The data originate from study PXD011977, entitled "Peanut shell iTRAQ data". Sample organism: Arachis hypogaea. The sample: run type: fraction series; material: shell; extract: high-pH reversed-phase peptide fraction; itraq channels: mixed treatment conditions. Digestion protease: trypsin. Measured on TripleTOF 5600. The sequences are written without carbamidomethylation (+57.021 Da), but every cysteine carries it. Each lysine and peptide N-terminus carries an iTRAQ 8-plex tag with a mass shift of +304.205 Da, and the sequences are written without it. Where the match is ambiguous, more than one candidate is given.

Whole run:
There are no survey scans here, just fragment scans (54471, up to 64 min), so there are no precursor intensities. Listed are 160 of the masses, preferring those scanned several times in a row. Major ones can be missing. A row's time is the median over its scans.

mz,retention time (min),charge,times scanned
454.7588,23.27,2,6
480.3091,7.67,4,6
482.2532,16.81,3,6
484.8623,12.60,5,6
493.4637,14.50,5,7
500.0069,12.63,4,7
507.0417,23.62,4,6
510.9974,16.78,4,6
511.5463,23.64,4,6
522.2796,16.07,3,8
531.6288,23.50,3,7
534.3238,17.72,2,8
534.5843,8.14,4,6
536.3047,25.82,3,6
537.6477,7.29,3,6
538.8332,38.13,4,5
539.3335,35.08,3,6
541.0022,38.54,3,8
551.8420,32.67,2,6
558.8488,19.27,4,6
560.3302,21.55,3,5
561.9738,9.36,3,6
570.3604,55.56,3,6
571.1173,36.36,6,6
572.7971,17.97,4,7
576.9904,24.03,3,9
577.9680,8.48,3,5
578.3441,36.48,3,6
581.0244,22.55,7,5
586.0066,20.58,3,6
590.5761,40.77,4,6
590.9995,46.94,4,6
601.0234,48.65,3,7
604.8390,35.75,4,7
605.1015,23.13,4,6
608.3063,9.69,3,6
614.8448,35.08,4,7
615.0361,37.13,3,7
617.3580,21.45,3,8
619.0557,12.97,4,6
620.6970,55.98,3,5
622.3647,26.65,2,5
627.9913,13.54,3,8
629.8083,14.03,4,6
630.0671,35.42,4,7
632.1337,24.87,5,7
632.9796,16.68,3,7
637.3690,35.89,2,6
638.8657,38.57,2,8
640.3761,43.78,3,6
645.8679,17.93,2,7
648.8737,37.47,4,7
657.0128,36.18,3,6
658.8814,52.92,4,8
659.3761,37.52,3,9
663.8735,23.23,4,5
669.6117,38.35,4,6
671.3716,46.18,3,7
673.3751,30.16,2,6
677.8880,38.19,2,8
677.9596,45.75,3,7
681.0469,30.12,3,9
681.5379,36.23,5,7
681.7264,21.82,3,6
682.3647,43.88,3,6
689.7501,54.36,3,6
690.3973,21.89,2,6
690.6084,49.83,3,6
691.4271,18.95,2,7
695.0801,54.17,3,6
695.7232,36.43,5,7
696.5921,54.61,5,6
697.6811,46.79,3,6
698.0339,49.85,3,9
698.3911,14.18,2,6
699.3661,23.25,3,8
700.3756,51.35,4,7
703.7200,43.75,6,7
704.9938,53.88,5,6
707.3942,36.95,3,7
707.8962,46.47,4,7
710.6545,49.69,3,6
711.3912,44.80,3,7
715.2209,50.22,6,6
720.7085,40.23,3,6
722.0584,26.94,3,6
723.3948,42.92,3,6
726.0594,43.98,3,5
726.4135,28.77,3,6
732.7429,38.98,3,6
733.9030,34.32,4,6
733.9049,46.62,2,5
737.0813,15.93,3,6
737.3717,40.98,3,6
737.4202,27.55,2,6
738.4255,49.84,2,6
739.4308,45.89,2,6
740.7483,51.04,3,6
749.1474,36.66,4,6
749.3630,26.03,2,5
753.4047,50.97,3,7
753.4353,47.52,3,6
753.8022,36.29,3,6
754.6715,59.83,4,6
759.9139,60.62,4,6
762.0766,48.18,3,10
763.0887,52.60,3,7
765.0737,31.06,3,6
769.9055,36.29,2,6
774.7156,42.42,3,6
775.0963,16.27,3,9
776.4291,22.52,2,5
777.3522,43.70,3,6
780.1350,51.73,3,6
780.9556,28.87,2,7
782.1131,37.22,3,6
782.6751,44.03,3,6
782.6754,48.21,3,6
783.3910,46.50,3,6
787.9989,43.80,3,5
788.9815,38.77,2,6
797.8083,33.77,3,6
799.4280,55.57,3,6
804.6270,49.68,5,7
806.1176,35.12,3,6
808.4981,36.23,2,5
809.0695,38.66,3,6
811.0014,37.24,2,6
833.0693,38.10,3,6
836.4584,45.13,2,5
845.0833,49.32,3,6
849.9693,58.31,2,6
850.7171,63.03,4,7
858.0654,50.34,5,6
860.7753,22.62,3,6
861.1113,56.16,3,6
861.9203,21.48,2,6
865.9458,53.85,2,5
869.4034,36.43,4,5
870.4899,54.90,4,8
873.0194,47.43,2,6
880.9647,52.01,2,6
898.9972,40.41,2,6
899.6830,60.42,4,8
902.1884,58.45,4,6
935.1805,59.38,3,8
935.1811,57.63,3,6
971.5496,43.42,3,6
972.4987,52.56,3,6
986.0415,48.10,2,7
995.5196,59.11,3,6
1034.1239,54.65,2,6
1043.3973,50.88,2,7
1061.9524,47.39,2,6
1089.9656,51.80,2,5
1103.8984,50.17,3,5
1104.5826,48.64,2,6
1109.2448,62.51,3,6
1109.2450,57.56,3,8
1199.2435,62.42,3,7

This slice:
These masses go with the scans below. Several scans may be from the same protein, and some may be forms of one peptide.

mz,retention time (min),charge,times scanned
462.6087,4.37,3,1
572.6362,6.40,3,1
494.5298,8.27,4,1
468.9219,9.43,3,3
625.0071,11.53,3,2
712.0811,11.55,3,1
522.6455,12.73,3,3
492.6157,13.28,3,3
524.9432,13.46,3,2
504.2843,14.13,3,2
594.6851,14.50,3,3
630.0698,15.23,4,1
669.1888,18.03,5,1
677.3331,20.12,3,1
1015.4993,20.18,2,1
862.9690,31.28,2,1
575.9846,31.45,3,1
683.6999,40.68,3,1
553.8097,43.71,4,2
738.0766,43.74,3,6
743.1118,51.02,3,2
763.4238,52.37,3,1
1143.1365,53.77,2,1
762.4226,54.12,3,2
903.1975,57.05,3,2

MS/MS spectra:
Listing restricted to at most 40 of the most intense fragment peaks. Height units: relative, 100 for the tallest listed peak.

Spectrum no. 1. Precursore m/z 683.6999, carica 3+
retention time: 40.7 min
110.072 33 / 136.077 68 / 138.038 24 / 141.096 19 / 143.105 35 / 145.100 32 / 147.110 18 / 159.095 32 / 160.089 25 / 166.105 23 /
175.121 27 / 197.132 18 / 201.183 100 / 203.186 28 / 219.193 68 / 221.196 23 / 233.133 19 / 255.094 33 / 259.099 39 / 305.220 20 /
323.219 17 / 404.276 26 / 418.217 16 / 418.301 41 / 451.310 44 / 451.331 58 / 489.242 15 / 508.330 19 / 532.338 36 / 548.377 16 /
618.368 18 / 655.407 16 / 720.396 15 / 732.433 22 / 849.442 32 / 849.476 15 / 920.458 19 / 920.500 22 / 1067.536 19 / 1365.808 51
Plausible peptides:
1) LNMGEAFAQGAFGK, 90%
Explained peaks: 418.301 = b1, 451.310 = y1, 508.330 = y2, 532.338 = b2, 655.407 = y3, 720.396 = b4, 849.442 = b5, 920.458 = b6, 1067.536 = b7

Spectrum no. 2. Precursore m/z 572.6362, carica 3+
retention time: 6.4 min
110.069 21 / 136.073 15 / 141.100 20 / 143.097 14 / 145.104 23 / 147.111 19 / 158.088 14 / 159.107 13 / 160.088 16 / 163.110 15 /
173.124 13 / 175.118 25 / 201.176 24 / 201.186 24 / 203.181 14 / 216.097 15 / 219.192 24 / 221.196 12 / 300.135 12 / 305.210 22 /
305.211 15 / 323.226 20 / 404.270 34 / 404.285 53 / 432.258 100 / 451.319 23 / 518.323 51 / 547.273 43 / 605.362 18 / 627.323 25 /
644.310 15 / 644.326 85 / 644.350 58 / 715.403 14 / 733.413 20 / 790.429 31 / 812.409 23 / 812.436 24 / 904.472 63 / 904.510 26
Plausible peptides:
1) VNSQGNPAPN(+0.98)SLGR, 98%
Explained peaks: 175.118 = y1, 216.097 = int. SQ, 305.211 = cleaved tag, 404.285 = b1, 432.258 = y4, 518.323 = b2, 547.273 = y5, 605.362 = b3, 644.326 = y6, 715.403 = b4-H2O, 733.413 = b4, 790.429 = b5, 812.436 = y8, 904.472 = b6

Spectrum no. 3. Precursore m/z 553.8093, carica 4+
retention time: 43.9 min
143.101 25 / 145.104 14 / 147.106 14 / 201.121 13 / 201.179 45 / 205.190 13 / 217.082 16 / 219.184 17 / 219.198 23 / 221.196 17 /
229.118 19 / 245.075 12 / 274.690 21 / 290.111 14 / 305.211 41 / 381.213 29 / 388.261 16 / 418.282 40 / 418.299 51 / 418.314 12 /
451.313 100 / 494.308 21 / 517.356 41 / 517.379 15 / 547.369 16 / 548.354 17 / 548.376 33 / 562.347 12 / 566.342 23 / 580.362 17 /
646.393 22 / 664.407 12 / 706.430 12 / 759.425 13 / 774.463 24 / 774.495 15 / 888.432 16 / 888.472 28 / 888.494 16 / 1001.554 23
Plausible peptides:
1) LVEQVSSDIIDEEK, 90%
Explained peaks: 305.211 = cleaved tag, 418.299 = b1, 451.313 = y1, 517.356 = b2, 562.347 = y2-H2O, 580.362 = y2, 774.463 = b4

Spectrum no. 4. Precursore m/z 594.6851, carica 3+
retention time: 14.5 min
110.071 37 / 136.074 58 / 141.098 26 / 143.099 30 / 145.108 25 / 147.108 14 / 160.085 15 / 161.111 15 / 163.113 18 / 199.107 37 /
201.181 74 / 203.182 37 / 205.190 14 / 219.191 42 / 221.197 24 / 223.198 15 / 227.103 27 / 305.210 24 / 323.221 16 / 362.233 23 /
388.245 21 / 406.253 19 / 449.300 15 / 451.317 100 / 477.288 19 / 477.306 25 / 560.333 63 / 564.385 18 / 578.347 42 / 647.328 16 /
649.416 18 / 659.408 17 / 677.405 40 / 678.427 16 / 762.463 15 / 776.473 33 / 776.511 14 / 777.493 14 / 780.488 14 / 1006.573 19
Plausible peptides:
1) TATVVPEESLK, 99%
Explained peaks: 305.210 = cleaved tag, 406.253 = b1, 449.300 = a2, 451.317 = y1, 477.306 = b2, 560.333 = b3-H2O, 578.347 = b3, 649.416 = a4, 659.408 = b4-H2O, 677.405 = b4, 762.463 = y4-H2O, 776.473 = b5, 780.488 = y4, 1006.573 = y6

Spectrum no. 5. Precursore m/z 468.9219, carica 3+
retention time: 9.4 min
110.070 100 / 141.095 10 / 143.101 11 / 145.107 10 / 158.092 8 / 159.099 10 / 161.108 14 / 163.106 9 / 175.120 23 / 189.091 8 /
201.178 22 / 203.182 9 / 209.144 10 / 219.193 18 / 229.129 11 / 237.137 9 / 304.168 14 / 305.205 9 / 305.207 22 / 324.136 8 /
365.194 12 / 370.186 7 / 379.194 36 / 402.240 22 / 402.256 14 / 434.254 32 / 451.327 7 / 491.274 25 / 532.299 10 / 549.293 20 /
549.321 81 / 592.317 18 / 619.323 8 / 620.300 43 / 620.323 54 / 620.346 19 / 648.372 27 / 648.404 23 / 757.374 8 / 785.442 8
Plausible peptides:
1) EGEHVFGVAR, 99%
Explained peaks: 110.070 = imm. H, 158.092 = y1-NH3, 175.120 = y1, 229.129 = y2-NH3, 237.137 = int. HV, 370.186 = b4-H2O++, 379.194 = b4++, 402.240 = y4, 434.254 = b1, 491.274 = b2, 549.321 = y5, 592.317 = a3, 620.323 = b3, 648.372 = y6, 757.374 = b4, 785.442 = y7

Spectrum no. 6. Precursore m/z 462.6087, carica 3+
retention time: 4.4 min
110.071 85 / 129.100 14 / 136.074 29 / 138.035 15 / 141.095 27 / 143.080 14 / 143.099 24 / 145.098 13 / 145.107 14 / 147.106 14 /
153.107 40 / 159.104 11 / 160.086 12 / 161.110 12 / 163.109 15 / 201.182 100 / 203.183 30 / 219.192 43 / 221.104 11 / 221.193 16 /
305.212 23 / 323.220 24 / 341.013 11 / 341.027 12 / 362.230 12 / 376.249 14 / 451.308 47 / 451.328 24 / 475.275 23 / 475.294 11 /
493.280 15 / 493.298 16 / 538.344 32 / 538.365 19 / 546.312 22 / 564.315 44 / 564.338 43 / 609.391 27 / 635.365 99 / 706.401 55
Plausible peptides:
1) TSAAAAASK, 99%
Explained peaks: 305.212 = cleaved tag, 475.275 = b2-H2O, 493.298 = b2, 538.344 = y2, 546.312 = b3-H2O, 564.338 = b3, 609.391 = y3, 635.365 = b4, 706.401 = b5

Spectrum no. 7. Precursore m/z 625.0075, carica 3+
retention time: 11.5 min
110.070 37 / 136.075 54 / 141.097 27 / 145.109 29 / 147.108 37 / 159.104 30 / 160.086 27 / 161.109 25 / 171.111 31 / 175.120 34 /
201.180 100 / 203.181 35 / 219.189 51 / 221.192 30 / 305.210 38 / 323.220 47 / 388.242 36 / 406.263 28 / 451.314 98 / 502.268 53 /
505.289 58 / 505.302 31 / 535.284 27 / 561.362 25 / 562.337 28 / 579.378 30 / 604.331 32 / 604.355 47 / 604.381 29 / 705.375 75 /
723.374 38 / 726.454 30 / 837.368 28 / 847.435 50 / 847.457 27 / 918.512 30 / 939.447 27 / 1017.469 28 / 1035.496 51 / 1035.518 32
Plausible peptides:
1) EAVEGGAAGTFQK, 90%
Explained peaks: 305.210 = cleaved tag, 406.263 = a1, 451.314 = y1, 505.289 = b2, 561.362 = y2-H2O, 579.378 = y2, 604.355 = b3, 726.454 = y3, 847.457 = b6

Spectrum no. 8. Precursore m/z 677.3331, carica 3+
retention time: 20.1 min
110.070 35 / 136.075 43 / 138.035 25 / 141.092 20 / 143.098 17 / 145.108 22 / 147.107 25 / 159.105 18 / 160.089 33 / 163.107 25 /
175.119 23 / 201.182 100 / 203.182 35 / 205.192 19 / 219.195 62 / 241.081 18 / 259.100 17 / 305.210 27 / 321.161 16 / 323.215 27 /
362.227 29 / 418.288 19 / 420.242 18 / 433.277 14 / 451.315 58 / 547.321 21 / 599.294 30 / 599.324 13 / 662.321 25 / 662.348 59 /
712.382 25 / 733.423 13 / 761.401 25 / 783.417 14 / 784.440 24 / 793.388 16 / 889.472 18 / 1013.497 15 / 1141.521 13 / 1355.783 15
Plausible peptides:
1) GANDVQENDAIFNYR, 99%
Explained peaks: 136.075 = imm. Y, 175.119 = y1, 321.161 = y2-NH3, 362.227 = b1, 433.277 = b2, 547.321 = b3, 599.294 = y4, 662.348 = b4, 712.382 = y5, 761.401 = b5, 783.417 = y6, 889.472 = b6, 1141.521 = y9

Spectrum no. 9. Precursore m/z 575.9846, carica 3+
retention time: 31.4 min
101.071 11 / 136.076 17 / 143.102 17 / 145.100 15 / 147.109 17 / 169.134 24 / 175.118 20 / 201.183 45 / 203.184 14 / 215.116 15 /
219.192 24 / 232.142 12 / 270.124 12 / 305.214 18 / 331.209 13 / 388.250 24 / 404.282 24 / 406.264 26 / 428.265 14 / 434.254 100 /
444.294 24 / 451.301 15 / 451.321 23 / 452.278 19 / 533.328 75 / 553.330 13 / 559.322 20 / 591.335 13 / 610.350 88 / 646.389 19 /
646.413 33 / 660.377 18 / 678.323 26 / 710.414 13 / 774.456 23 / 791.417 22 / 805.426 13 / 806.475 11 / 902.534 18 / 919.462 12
Plausible peptides:
1) TFGPVQMTDIVGR isolated at M+1, 99%
Explained peaks: 101.071 = imm. Q, 175.118 = y1, 215.116 = y2-NH3, 232.142 = y2, 305.214 = cleaved tag, 331.209 = y3, 406.264 = b1, 444.294 = y4, 553.330 = b2, 559.322 = y5, 610.350 = b3, 660.377 = y6, 791.417 = y7, 806.475 = b5, 919.462 = y8

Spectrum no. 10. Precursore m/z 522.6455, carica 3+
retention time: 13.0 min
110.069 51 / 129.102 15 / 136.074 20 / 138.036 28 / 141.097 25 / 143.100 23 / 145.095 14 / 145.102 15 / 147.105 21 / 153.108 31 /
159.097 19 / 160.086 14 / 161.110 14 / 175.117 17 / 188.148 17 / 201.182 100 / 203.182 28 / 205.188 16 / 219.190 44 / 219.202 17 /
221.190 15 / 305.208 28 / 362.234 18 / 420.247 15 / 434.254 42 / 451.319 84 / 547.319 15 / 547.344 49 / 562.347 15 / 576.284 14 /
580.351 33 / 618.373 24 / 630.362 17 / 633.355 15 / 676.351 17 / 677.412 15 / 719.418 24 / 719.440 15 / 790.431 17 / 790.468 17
Plausible peptides:
1) LETAAVPEK, 90%
Explained peaks: 451.319 = y1, 547.344 = b2, 562.347 = y2-H2O, 580.351 = y2, 677.412 = y3, 719.418 = b4, 790.468 = b5

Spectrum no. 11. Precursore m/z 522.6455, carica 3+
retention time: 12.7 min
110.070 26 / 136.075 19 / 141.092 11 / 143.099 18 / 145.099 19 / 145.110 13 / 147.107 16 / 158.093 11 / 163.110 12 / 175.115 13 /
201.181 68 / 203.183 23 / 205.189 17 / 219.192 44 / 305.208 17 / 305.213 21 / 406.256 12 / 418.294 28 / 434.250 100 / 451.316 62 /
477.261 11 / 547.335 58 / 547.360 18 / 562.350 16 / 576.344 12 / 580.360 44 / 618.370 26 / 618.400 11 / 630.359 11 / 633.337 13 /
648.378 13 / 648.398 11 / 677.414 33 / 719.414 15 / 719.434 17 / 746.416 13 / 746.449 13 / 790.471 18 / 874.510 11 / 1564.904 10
The same precursor as scan 10 and at about the same time. Shared peaks include scan 10's b2, b4, b5, y1, y2 and y3.
Plausible peptides:
1) LETAAVPEK, 90%
Explained peaks: 305.213 = cleaved tag, 418.294 = b1, 451.316 = y1, 547.335 = b2, 562.350 = y2-H2O, 580.360 = y2, 648.378 = b3, 677.414 = y3, 719.414 = b4, 790.471 = b5

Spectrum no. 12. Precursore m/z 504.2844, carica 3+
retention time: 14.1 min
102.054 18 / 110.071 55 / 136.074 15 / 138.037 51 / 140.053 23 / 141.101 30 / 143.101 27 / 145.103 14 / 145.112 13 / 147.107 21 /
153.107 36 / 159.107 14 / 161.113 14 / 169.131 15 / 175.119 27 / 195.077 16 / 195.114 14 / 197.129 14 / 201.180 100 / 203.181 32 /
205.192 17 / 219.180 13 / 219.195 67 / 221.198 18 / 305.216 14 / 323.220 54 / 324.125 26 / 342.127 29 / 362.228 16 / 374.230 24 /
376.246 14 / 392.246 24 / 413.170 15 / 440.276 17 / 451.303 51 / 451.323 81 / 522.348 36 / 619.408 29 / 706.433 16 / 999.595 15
Plausible peptides:
1) NPECSPAK, 35%
2) other, 65%
Explained peaks: 102.054 = imm. E, 451.323 = y1, 522.348 = y2, 619.408 = y3, 706.433 = y4

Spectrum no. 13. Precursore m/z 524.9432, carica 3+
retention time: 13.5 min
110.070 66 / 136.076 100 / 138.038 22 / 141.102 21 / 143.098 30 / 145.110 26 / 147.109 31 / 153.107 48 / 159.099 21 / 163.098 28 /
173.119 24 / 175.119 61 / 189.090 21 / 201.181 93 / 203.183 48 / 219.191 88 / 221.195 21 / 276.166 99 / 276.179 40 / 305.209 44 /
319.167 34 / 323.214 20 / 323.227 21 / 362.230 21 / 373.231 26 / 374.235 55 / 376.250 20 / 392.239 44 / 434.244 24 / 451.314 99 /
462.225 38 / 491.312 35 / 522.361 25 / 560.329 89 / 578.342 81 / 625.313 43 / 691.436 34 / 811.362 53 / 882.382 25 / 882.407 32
Plausible peptides:
1) SVSIAGEYADTR, 99%
Explained peaks: 136.076 = imm. Y, 175.119 = y1, 276.166 = y2, 392.239 = b1, 462.225 = y4, 491.312 = b2, 560.329 = b3-H2O, 578.342 = b3, 691.436 = b4, 811.362 = y7, 882.407 = y8

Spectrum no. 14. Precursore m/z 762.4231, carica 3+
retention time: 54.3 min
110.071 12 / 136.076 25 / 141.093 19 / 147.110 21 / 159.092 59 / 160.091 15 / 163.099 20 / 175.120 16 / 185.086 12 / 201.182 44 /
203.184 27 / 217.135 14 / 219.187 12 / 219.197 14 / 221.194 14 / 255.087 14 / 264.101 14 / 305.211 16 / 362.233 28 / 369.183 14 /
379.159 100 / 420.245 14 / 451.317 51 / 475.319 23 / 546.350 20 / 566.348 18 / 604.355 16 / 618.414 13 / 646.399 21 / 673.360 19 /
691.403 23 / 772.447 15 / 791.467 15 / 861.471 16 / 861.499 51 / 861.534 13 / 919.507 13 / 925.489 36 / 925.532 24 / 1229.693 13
Plausible peptides:
1) GLESVAWLSLPFN(+0.98)DK, 95%
Explained peaks: 159.092 = imm. W, 305.211 = cleaved tag, 362.233 = b1, 451.317 = y1, 475.319 = b2, 566.348 = y2, 604.355 = b3, 691.403 = b4, 772.447 = b5-H2O, 861.499 = b6, 925.489 = y5, 1229.693 = b9-H2O

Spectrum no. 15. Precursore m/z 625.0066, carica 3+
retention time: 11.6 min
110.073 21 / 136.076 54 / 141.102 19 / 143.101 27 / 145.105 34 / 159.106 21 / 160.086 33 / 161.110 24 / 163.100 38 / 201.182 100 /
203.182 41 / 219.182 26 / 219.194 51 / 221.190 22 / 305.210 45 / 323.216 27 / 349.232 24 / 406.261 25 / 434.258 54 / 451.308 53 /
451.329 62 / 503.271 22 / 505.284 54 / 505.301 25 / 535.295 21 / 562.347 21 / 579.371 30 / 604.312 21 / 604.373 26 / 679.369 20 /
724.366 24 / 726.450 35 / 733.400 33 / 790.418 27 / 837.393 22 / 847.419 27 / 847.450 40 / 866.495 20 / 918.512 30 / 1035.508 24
The same precursor as scan 7 and at about the same time. Shared peaks include that scan's b2, b6, y2 and y3.
Plausible peptides:
1) EAVEGGAAGTFQK, 90%
Explained peaks: 305.210 = cleaved tag, 406.261 = a1, 434.258 = b1, 505.284 = b2, 562.347 = y2-NH3, 579.371 = y2, 726.450 = y3, 733.400 = b4, 790.418 = b5, 847.450 = b6, 866.495 = y5-H2O

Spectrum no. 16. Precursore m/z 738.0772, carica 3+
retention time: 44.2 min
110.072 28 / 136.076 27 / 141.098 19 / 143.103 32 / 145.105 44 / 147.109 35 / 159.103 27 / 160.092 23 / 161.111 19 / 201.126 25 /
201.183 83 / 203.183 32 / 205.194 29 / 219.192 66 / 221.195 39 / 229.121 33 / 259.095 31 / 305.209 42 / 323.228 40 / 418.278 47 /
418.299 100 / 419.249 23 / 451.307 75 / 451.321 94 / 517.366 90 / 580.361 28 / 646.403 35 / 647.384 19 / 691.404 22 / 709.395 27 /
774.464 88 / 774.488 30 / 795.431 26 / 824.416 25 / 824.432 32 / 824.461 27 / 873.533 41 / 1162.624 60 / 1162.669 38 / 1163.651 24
Same neutral mass as scan 3, at another charge and at about the same time. Shared peaks include that scan's b1, b2, b4, y1 and y2.
Plausible peptides:
1) LVEQVSSDIIDEEK, 99%
Explained peaks: 418.299 = b1, 451.321 = y1, 517.366 = b2, 580.361 = y2, 646.403 = b3, 709.395 = y3, 774.464 = b4, 824.432 = y4, 873.533 = b5, 1162.624 = b8

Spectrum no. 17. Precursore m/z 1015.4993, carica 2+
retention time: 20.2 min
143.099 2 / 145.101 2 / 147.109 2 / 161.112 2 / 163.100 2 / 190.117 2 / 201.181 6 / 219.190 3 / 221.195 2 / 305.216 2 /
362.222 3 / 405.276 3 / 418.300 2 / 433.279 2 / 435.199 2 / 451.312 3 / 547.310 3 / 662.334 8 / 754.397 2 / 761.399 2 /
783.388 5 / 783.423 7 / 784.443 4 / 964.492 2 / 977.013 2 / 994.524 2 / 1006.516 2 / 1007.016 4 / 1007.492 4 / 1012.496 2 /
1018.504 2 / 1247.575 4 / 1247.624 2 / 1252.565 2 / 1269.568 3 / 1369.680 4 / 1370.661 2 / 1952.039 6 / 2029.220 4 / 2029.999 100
Same neutral mass as scan 8, at another charge and at about the same time. Shared peaks include scan 8's b2, b3, b4, b5 and y6.
Plausible peptides:
1) GANDVQENDAIFNYR, 90%
Explained peaks: 405.276 = a2, 433.279 = b2, 435.199 = y3-NH3, 547.310 = b3, 662.334 = b4, 761.399 = b5, 783.423 = y6, 1012.496 = y8, 1018.504 = b7, 1247.575 = b9, 1252.565 = y10-NH3, 1269.568 = y10

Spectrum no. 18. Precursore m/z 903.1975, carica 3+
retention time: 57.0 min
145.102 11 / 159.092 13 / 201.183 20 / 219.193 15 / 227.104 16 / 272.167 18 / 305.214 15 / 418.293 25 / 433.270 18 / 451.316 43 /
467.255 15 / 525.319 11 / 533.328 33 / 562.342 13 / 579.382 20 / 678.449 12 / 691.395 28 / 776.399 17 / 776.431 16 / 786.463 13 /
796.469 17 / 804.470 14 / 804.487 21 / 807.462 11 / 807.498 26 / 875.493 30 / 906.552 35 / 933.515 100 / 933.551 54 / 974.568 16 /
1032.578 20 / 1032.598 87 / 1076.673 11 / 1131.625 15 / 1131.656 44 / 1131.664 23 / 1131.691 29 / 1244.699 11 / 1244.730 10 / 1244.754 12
Plausible peptides:
1) LDGTIEVVIAQSTGLVEVQK, 99%
Explained peaks: 305.214 = cleaved tag, 418.293 = b1, 451.316 = y1, 533.328 = b2, 562.342 = a3, 579.382 = y2, 678.449 = y3, 691.395 = b4, 786.463 = b5-H2O, 804.470 = b5, 807.498 = y4, 906.552 = y5, 933.515 = b6, 1032.578 = b7, 1076.673 = y7, 1131.656 = b8, 1244.730 = b9

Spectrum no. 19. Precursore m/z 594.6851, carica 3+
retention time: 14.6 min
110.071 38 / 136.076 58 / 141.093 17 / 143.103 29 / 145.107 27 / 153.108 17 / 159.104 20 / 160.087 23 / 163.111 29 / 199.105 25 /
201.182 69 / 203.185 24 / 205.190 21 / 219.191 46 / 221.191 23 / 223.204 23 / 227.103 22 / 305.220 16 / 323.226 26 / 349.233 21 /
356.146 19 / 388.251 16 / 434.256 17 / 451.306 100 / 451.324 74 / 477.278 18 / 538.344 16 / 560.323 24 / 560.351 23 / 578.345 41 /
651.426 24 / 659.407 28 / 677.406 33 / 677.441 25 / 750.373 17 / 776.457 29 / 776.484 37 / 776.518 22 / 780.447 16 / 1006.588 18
Same precursor as scan 4 and at about the same time. The peaks in common include that scan's b3, b4, b5, y1 and y6.
Plausible peptides:
1) TATVVPEESLK, 95%
Explained peaks: 356.146 = int. PEE, 451.324 = y1, 560.323 = b3-H2O, 578.345 = b3, 651.426 = y3, 659.407 = b4-H2O, 677.406 = b4, 776.484 = b5, 1006.588 = y6

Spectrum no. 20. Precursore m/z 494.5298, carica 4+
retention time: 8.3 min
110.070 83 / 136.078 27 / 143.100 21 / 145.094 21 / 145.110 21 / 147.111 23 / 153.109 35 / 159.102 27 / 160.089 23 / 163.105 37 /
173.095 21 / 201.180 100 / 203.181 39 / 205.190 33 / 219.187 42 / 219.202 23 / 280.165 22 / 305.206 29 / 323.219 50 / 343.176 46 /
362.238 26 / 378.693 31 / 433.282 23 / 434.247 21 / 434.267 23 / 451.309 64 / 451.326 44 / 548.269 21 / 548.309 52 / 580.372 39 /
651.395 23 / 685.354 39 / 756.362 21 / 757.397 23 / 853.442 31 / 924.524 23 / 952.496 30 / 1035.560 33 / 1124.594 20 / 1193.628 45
Plausible peptides:
1) ENHAPVTASIAEK, 99%
Explained peaks: 110.070 = imm. H, 343.176 = b3++, 651.395 = y3, 685.354 = b3, 853.442 = b5, 1124.594 = b8

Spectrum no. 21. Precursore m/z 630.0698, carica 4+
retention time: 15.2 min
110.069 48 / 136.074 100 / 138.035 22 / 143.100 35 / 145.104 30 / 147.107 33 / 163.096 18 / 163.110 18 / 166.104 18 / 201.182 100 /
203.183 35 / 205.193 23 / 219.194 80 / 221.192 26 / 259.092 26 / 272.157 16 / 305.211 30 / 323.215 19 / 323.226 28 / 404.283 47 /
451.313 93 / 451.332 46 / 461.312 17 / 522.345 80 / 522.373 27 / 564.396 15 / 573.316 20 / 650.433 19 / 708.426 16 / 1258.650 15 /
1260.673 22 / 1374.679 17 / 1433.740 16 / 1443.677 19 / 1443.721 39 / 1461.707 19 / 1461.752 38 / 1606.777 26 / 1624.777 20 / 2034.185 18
Plausible peptides:
1) VFVATHANGDGSYADDAAK, 60%
2) other, 40%
Explained peaks: 110.069 = imm. H, 136.074 = imm. Y, 305.211 = cleaved tag, 404.283 = b1, 451.313 = y1, 522.345 = y2, 708.426 = y4, 1443.721 = b12-NH3, 1606.777 = b13-NH3

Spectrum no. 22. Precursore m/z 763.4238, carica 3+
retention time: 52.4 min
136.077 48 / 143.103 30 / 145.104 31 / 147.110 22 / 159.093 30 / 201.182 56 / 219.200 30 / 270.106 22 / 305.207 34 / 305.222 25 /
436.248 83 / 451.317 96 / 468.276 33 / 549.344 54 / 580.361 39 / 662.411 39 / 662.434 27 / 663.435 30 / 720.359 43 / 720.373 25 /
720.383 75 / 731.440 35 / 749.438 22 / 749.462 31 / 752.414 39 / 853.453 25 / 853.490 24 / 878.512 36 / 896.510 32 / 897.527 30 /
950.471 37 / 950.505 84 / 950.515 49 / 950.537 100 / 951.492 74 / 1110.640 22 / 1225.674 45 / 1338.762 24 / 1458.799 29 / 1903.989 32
Plausible peptides: no confident match

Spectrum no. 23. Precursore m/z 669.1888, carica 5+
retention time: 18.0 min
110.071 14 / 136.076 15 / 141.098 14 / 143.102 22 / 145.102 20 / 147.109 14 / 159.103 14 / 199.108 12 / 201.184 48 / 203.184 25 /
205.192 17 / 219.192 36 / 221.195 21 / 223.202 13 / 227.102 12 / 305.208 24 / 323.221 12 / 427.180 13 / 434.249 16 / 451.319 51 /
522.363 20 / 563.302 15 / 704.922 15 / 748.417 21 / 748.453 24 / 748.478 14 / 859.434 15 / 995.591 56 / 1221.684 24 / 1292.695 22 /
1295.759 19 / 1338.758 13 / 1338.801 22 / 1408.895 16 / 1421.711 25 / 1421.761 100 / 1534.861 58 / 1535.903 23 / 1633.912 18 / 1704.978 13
Plausible peptides:
1) EEKPEAELVATQLDKPEAK, 99%
Explained peaks: 199.108 = int. PE-CO, 227.102 = int. PE, 305.208 = cleaved tag, 427.180 = int. PEAE, 434.249 = b1, 451.319 = y1, 522.363 = y2, 563.302 = b2, 704.922 = y7++, 748.453 = y4, 995.591 = b3, 1221.684 = b5, 1295.759 = y6, 1421.761 = b7, 1534.861 = b8, 1633.912 = b9, 1704.978 = b10

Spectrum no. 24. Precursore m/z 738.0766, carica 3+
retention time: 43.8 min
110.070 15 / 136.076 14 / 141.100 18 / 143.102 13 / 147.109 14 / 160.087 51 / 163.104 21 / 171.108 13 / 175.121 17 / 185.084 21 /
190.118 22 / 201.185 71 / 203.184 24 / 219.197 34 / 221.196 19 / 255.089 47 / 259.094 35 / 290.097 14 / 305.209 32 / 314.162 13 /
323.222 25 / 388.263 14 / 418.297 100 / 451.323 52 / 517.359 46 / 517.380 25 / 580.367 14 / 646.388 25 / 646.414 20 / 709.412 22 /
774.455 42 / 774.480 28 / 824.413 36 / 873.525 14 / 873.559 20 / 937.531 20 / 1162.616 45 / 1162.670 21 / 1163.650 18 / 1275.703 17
The same neutral mass as scan 3, at another charge and at about the same time. Shared peaks include that scan's b1, b2, b4, y1 and y2.
Plausible peptides:
1) LVEQVSSDIIDEEK, 99%
Explained peaks: 290.097 = int. SSD, 418.297 = b1, 451.323 = y1, 517.359 = b2, 580.367 = y2, 646.414 = b3, 709.412 = y3, 774.455 = b4, 873.525 = b5, 937.531 = y5, 1162.616 = b8, 1275.703 = b9

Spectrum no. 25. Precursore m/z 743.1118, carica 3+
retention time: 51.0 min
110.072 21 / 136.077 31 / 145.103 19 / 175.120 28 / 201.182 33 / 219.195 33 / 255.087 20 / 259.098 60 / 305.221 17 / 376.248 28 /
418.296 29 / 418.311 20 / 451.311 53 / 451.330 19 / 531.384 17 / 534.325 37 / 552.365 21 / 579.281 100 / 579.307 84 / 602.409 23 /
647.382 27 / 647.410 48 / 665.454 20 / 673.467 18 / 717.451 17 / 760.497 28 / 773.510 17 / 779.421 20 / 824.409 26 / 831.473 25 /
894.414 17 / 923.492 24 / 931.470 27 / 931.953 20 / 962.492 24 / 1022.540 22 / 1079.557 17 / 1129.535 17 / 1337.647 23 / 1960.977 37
Plausible peptides:
1) EFNEVVGVTGLILTK, 99%
Explained peaks: 451.311 = y1, 552.365 = y2, 665.454 = y3, 824.409 = b4, 923.492 = b5, 1022.540 = b6, 1079.557 = b7

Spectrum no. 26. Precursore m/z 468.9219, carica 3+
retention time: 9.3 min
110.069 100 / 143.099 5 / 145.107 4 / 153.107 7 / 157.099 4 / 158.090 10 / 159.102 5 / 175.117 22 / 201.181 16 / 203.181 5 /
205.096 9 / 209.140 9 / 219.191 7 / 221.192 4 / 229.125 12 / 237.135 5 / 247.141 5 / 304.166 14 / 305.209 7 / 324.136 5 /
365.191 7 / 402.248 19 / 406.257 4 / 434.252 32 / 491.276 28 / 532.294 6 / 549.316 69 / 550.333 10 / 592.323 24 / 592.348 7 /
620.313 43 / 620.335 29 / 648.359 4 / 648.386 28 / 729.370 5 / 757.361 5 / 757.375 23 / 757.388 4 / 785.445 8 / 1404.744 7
The same precursor as scan 5 and at about the same time. The peaks in common include that scan's b2, b3, b4, y1, y4, y5, y6 and y7.
Plausible peptides:
1) EGEHVFGVAR, 99%
Explained peaks: 110.069 = imm. H, 157.099 = int. GV, 158.090 = y1-NH3, 175.117 = y1, 205.096 = int. FG, 209.140 = int. HV-CO, 229.125 = y2-NH3, 237.135 = int. HV, 304.166 = int. VFG, 402.248 = y4, 406.257 = a1, 434.252 = b1, 491.276 = b2, 532.294 = y5-NH3, 549.316 = y5, 592.323 = a3, 620.313 = b3, 648.386 = y6, 757.375 = b4, 785.445 = y7, 1404.744 = precursor

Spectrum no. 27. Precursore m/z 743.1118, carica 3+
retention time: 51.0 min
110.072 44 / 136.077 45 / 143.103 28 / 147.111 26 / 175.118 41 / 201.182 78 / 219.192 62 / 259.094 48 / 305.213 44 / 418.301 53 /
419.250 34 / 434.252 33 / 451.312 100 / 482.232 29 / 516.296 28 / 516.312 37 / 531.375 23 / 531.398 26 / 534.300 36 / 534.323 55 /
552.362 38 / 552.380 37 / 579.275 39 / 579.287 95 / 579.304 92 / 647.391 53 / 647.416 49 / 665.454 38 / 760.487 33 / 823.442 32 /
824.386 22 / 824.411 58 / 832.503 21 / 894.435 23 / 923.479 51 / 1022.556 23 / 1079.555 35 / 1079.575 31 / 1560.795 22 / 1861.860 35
Same precursor as scan 25 and at about the same time. Shared peaks include scan 25's b4, b5, b6, b7, y1, y2 and y3.
Plausible peptides:
1) EFNEVVGVTGLILTK, 99%
Explained peaks: 305.213 = cleaved tag, 434.252 = b1, 451.312 = y1, 552.362 = y2, 665.454 = y3, 824.411 = b4, 923.479 = b5, 1022.556 = b6, 1079.575 = b7

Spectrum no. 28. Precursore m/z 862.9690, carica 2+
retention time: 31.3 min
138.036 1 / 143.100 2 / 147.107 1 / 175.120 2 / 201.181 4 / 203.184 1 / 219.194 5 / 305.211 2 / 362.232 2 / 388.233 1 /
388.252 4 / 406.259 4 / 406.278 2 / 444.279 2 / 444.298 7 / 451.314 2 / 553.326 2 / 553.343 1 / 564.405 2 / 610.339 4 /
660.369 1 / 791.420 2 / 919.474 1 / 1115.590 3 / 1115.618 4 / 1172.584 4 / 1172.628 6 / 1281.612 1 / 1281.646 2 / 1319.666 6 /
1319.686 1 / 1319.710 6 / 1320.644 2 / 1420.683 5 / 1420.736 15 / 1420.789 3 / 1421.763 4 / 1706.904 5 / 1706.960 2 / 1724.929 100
Plausible peptides:
1) TFGPVQMTDIVGR, 99%
Explained peaks: 175.120 = y1, 305.211 = cleaved tag, 406.259 = b1, 444.298 = y4, 553.326 = b2, 610.339 = b3, 660.369 = y6, 791.420 = y7, 919.474 = y8, 1115.590 = y10, 1172.628 = y11, 1281.646 = b9, 1319.686 = y12, 1724.929 = precursor

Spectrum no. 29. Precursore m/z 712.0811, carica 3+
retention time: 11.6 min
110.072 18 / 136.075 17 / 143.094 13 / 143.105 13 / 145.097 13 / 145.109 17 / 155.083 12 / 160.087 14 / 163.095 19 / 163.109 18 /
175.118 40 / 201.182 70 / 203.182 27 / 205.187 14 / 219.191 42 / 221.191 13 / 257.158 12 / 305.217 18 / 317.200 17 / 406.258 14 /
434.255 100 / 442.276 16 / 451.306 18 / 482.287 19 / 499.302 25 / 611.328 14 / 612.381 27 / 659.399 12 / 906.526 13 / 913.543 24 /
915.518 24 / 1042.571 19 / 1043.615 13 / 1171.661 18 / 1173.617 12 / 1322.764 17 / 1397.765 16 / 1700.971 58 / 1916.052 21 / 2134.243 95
Plausible peptides:
1) EPKEETVTLGPAVR, 99%
Explained peaks: 175.118 = y1, 257.158 = y2-NH3, 406.258 = a1, 434.255 = b1, 442.276 = y4, 499.302 = y5, 612.381 = y6, 659.399 = int. PKE, 913.543 = y9, 1042.571 = y10, 1700.971 = y13

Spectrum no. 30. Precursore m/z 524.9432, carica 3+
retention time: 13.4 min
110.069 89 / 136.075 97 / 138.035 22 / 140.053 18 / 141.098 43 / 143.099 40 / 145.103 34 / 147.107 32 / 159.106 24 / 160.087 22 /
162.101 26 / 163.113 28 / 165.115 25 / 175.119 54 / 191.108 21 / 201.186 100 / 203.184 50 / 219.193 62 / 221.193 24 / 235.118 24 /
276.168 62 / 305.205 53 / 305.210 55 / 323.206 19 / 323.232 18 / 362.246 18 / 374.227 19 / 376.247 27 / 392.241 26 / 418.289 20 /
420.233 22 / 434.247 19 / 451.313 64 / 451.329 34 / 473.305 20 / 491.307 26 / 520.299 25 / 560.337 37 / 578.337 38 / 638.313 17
Same precursor as scan 13 and at about the same time. Shared peaks include that scan's b1, b2, b3, y1 and y2.
Plausible peptides:
1) SVSIAGEYADTR, 90%
Explained peaks: 136.075 = imm. Y, 175.119 = y1, 276.168 = y2, 305.210 = cleaved tag, 392.241 = b1, 473.305 = b2-H2O, 491.307 = b2, 560.337 = b3-H2O, 578.337 = b3

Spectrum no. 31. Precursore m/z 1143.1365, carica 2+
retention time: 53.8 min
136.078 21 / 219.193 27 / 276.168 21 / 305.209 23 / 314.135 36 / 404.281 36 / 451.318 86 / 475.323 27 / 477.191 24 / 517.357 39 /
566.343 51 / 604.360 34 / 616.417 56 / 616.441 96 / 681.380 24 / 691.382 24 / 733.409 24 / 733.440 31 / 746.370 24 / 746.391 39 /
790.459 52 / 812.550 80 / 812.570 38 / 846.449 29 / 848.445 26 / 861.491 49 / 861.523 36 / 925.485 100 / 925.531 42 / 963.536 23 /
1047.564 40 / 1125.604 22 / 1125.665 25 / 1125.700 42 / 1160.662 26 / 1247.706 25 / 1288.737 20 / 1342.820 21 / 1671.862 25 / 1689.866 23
The same neutral mass as scan 14, at another charge. The peaks in common include that scan's b2, b3, b6, y1, y2 and y5.
Plausible peptides:
1) GLESVAWLSLPFN(+0.98)DK, 99%
Explained peaks: 451.318 = y1, 475.323 = b2, 566.343 = y2, 604.360 = b3, 681.380 = y3, 691.382 = b4, 790.459 = b5, 861.491 = b6, 925.485 = y5, 1047.564 = b7, 1125.604 = y7, 1160.662 = b8, 1247.706 = b9

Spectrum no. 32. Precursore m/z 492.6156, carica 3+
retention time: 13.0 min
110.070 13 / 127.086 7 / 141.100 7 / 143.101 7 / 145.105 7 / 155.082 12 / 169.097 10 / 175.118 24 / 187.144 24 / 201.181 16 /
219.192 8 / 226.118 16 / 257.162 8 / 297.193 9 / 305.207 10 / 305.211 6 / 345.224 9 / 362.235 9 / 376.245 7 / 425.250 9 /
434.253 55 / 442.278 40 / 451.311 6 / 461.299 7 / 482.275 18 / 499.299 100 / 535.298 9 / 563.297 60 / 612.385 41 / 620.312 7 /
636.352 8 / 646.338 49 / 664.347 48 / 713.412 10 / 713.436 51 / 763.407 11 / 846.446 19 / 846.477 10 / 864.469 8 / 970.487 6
Compared with scan 29, the neutral mass is about 658.40 Da lighter. Shared peaks include scan 29's b1, y1, y4, y5 and y6.
Plausible peptides:
1) EETVTLGPAVR, 99%
Explained peaks: 127.086 = int. GP-CO, 155.082 = int. GP, 169.097 = int. PA, 175.118 = y1, 226.118 = int. GPA, 257.162 = y2-NH3, 305.211 = cleaved tag, 345.224 = y3, 425.250 = y4-NH3, 434.253 = b1, 442.278 = y4, 482.275 = y5-NH3, 499.299 = y5, 535.298 = a2, 563.297 = b2, 612.385 = y6, 636.352 = a3, 646.338 = b3-H2O, 664.347 = b3, 713.436 = y7, 763.407 = b4, 846.446 = b5-H2O, 864.469 = b5

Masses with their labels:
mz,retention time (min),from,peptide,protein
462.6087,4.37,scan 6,TSAAAAASK,Histone H2A (A0A444WXG3)
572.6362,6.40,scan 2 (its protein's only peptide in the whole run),VNSQGNPAPN(+0.98)SLGR,Legume lectin domain-containing protein (A0A444XSK8) (rests on one peptide)
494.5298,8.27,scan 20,ENHAPVTASIAEK,a variant or close relative of Uncharacterized protein (A0A445BLD8)
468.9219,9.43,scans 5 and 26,EGEHVFGVAR,40S ribosomal protein S14 (A0A444ZT52)
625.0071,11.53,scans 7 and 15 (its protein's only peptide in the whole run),EAVEGGAAGTFQK,mRNA export factor GLE1 (A0A445B9B9) (rests on one peptide)
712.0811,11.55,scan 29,EPKEETVTLGPAVR,40S ribosomal protein S14 (A0A444ZT52)
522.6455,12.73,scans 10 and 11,LETAAVPEK,Uncharacterized protein (A0A445BLD8)
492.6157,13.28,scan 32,EETVTLGPAVR,40S ribosomal protein S14 (A0A444ZT52)
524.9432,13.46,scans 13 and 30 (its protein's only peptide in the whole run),SVSIAGEYADTR,Protein EXORDIUM-like (A0A444XQ16) (rests on one peptide)
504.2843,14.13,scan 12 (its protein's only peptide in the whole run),NPECSPAK (only a guess),"Uncharacterized protein (A0A444YFY0), if the peptide is right (rests on one peptide)"
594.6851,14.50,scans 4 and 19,TATVVPEESLK,Uncharacterized protein (A0A445BLD8)
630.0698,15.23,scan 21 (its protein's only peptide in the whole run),VFVATHANGDGSYADDAAK (uncertain),"Uncharacterized protein (A0A445EU07), if the peptide is right (rests on one peptide)"
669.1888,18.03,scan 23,EEKPEAELVATQLDKPEAK,Uncharacterized protein (A0A445BLD8)
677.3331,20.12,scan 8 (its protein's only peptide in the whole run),GANDVQENDAIFNYR,ATP-grasp domain-containing protein (A0A444ZKC7) (rests on one peptide)
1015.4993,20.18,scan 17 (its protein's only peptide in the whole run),GANDVQENDAIFNYR,ATP-grasp domain-containing protein (A0A444ZKC7) (rests on one peptide)
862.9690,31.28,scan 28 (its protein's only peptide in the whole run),TFGPVQMTDIVGR,Peptidase S26 domain-containing protein (A0A445EFV3) (rests on one peptide)
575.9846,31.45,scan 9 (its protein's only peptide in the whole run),TFGPVQMTDIVGR isolated at M+1,Peptidase S26 domain-containing protein (A0A445EFV3) (rests on one peptide)
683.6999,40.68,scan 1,LNMGEAFAQGAFGK,non-specific serine/threonine protein kinase (A0A444YZ58)
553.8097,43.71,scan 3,LVEQVSSDIIDEEK,Uncharacterized protein (A0A445BLD8)
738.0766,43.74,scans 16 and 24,LVEQVSSDIIDEEK,Uncharacterized protein (A0A445BLD8)
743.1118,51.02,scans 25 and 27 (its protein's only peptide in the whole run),EFNEVVGVTGLILTK,SRP54-type proteins GTP-binding domain-containing protein (A0A445D2T7) (rests on one peptide)
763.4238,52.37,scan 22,no label,-
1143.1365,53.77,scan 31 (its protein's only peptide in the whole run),GLESVAWLSLPFN(+0.98)DK,protein-disulfide reductase (A0A444ZVS4) (rests on one peptide)
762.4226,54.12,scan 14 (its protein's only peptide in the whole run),GLESVAWLSLPFN(+0.98)DK,protein-disulfide reductase (A0A444ZVS4) (rests on one peptide)
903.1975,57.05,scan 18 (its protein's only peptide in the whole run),LDGTIEVVIAQSTGLVEVQK,THAP4-like heme-binding domain-containing protein (A0A445CF99) (rests on one peptide)

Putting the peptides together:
- Scans 3, 4, 10, 11, 16, 19, 20, 23 and 24: 5 peptides of Uncharacterized protein (Ahy_A09g045038, A0A445BLD8) or of its close relatives.
- Scans 5, 26, 29 and 32: 3 peptides of 40S ribosomal protein S14 (Ahy_B03g062102, A0A444ZT52). These scans cover residues 41-64 of its 183 residues.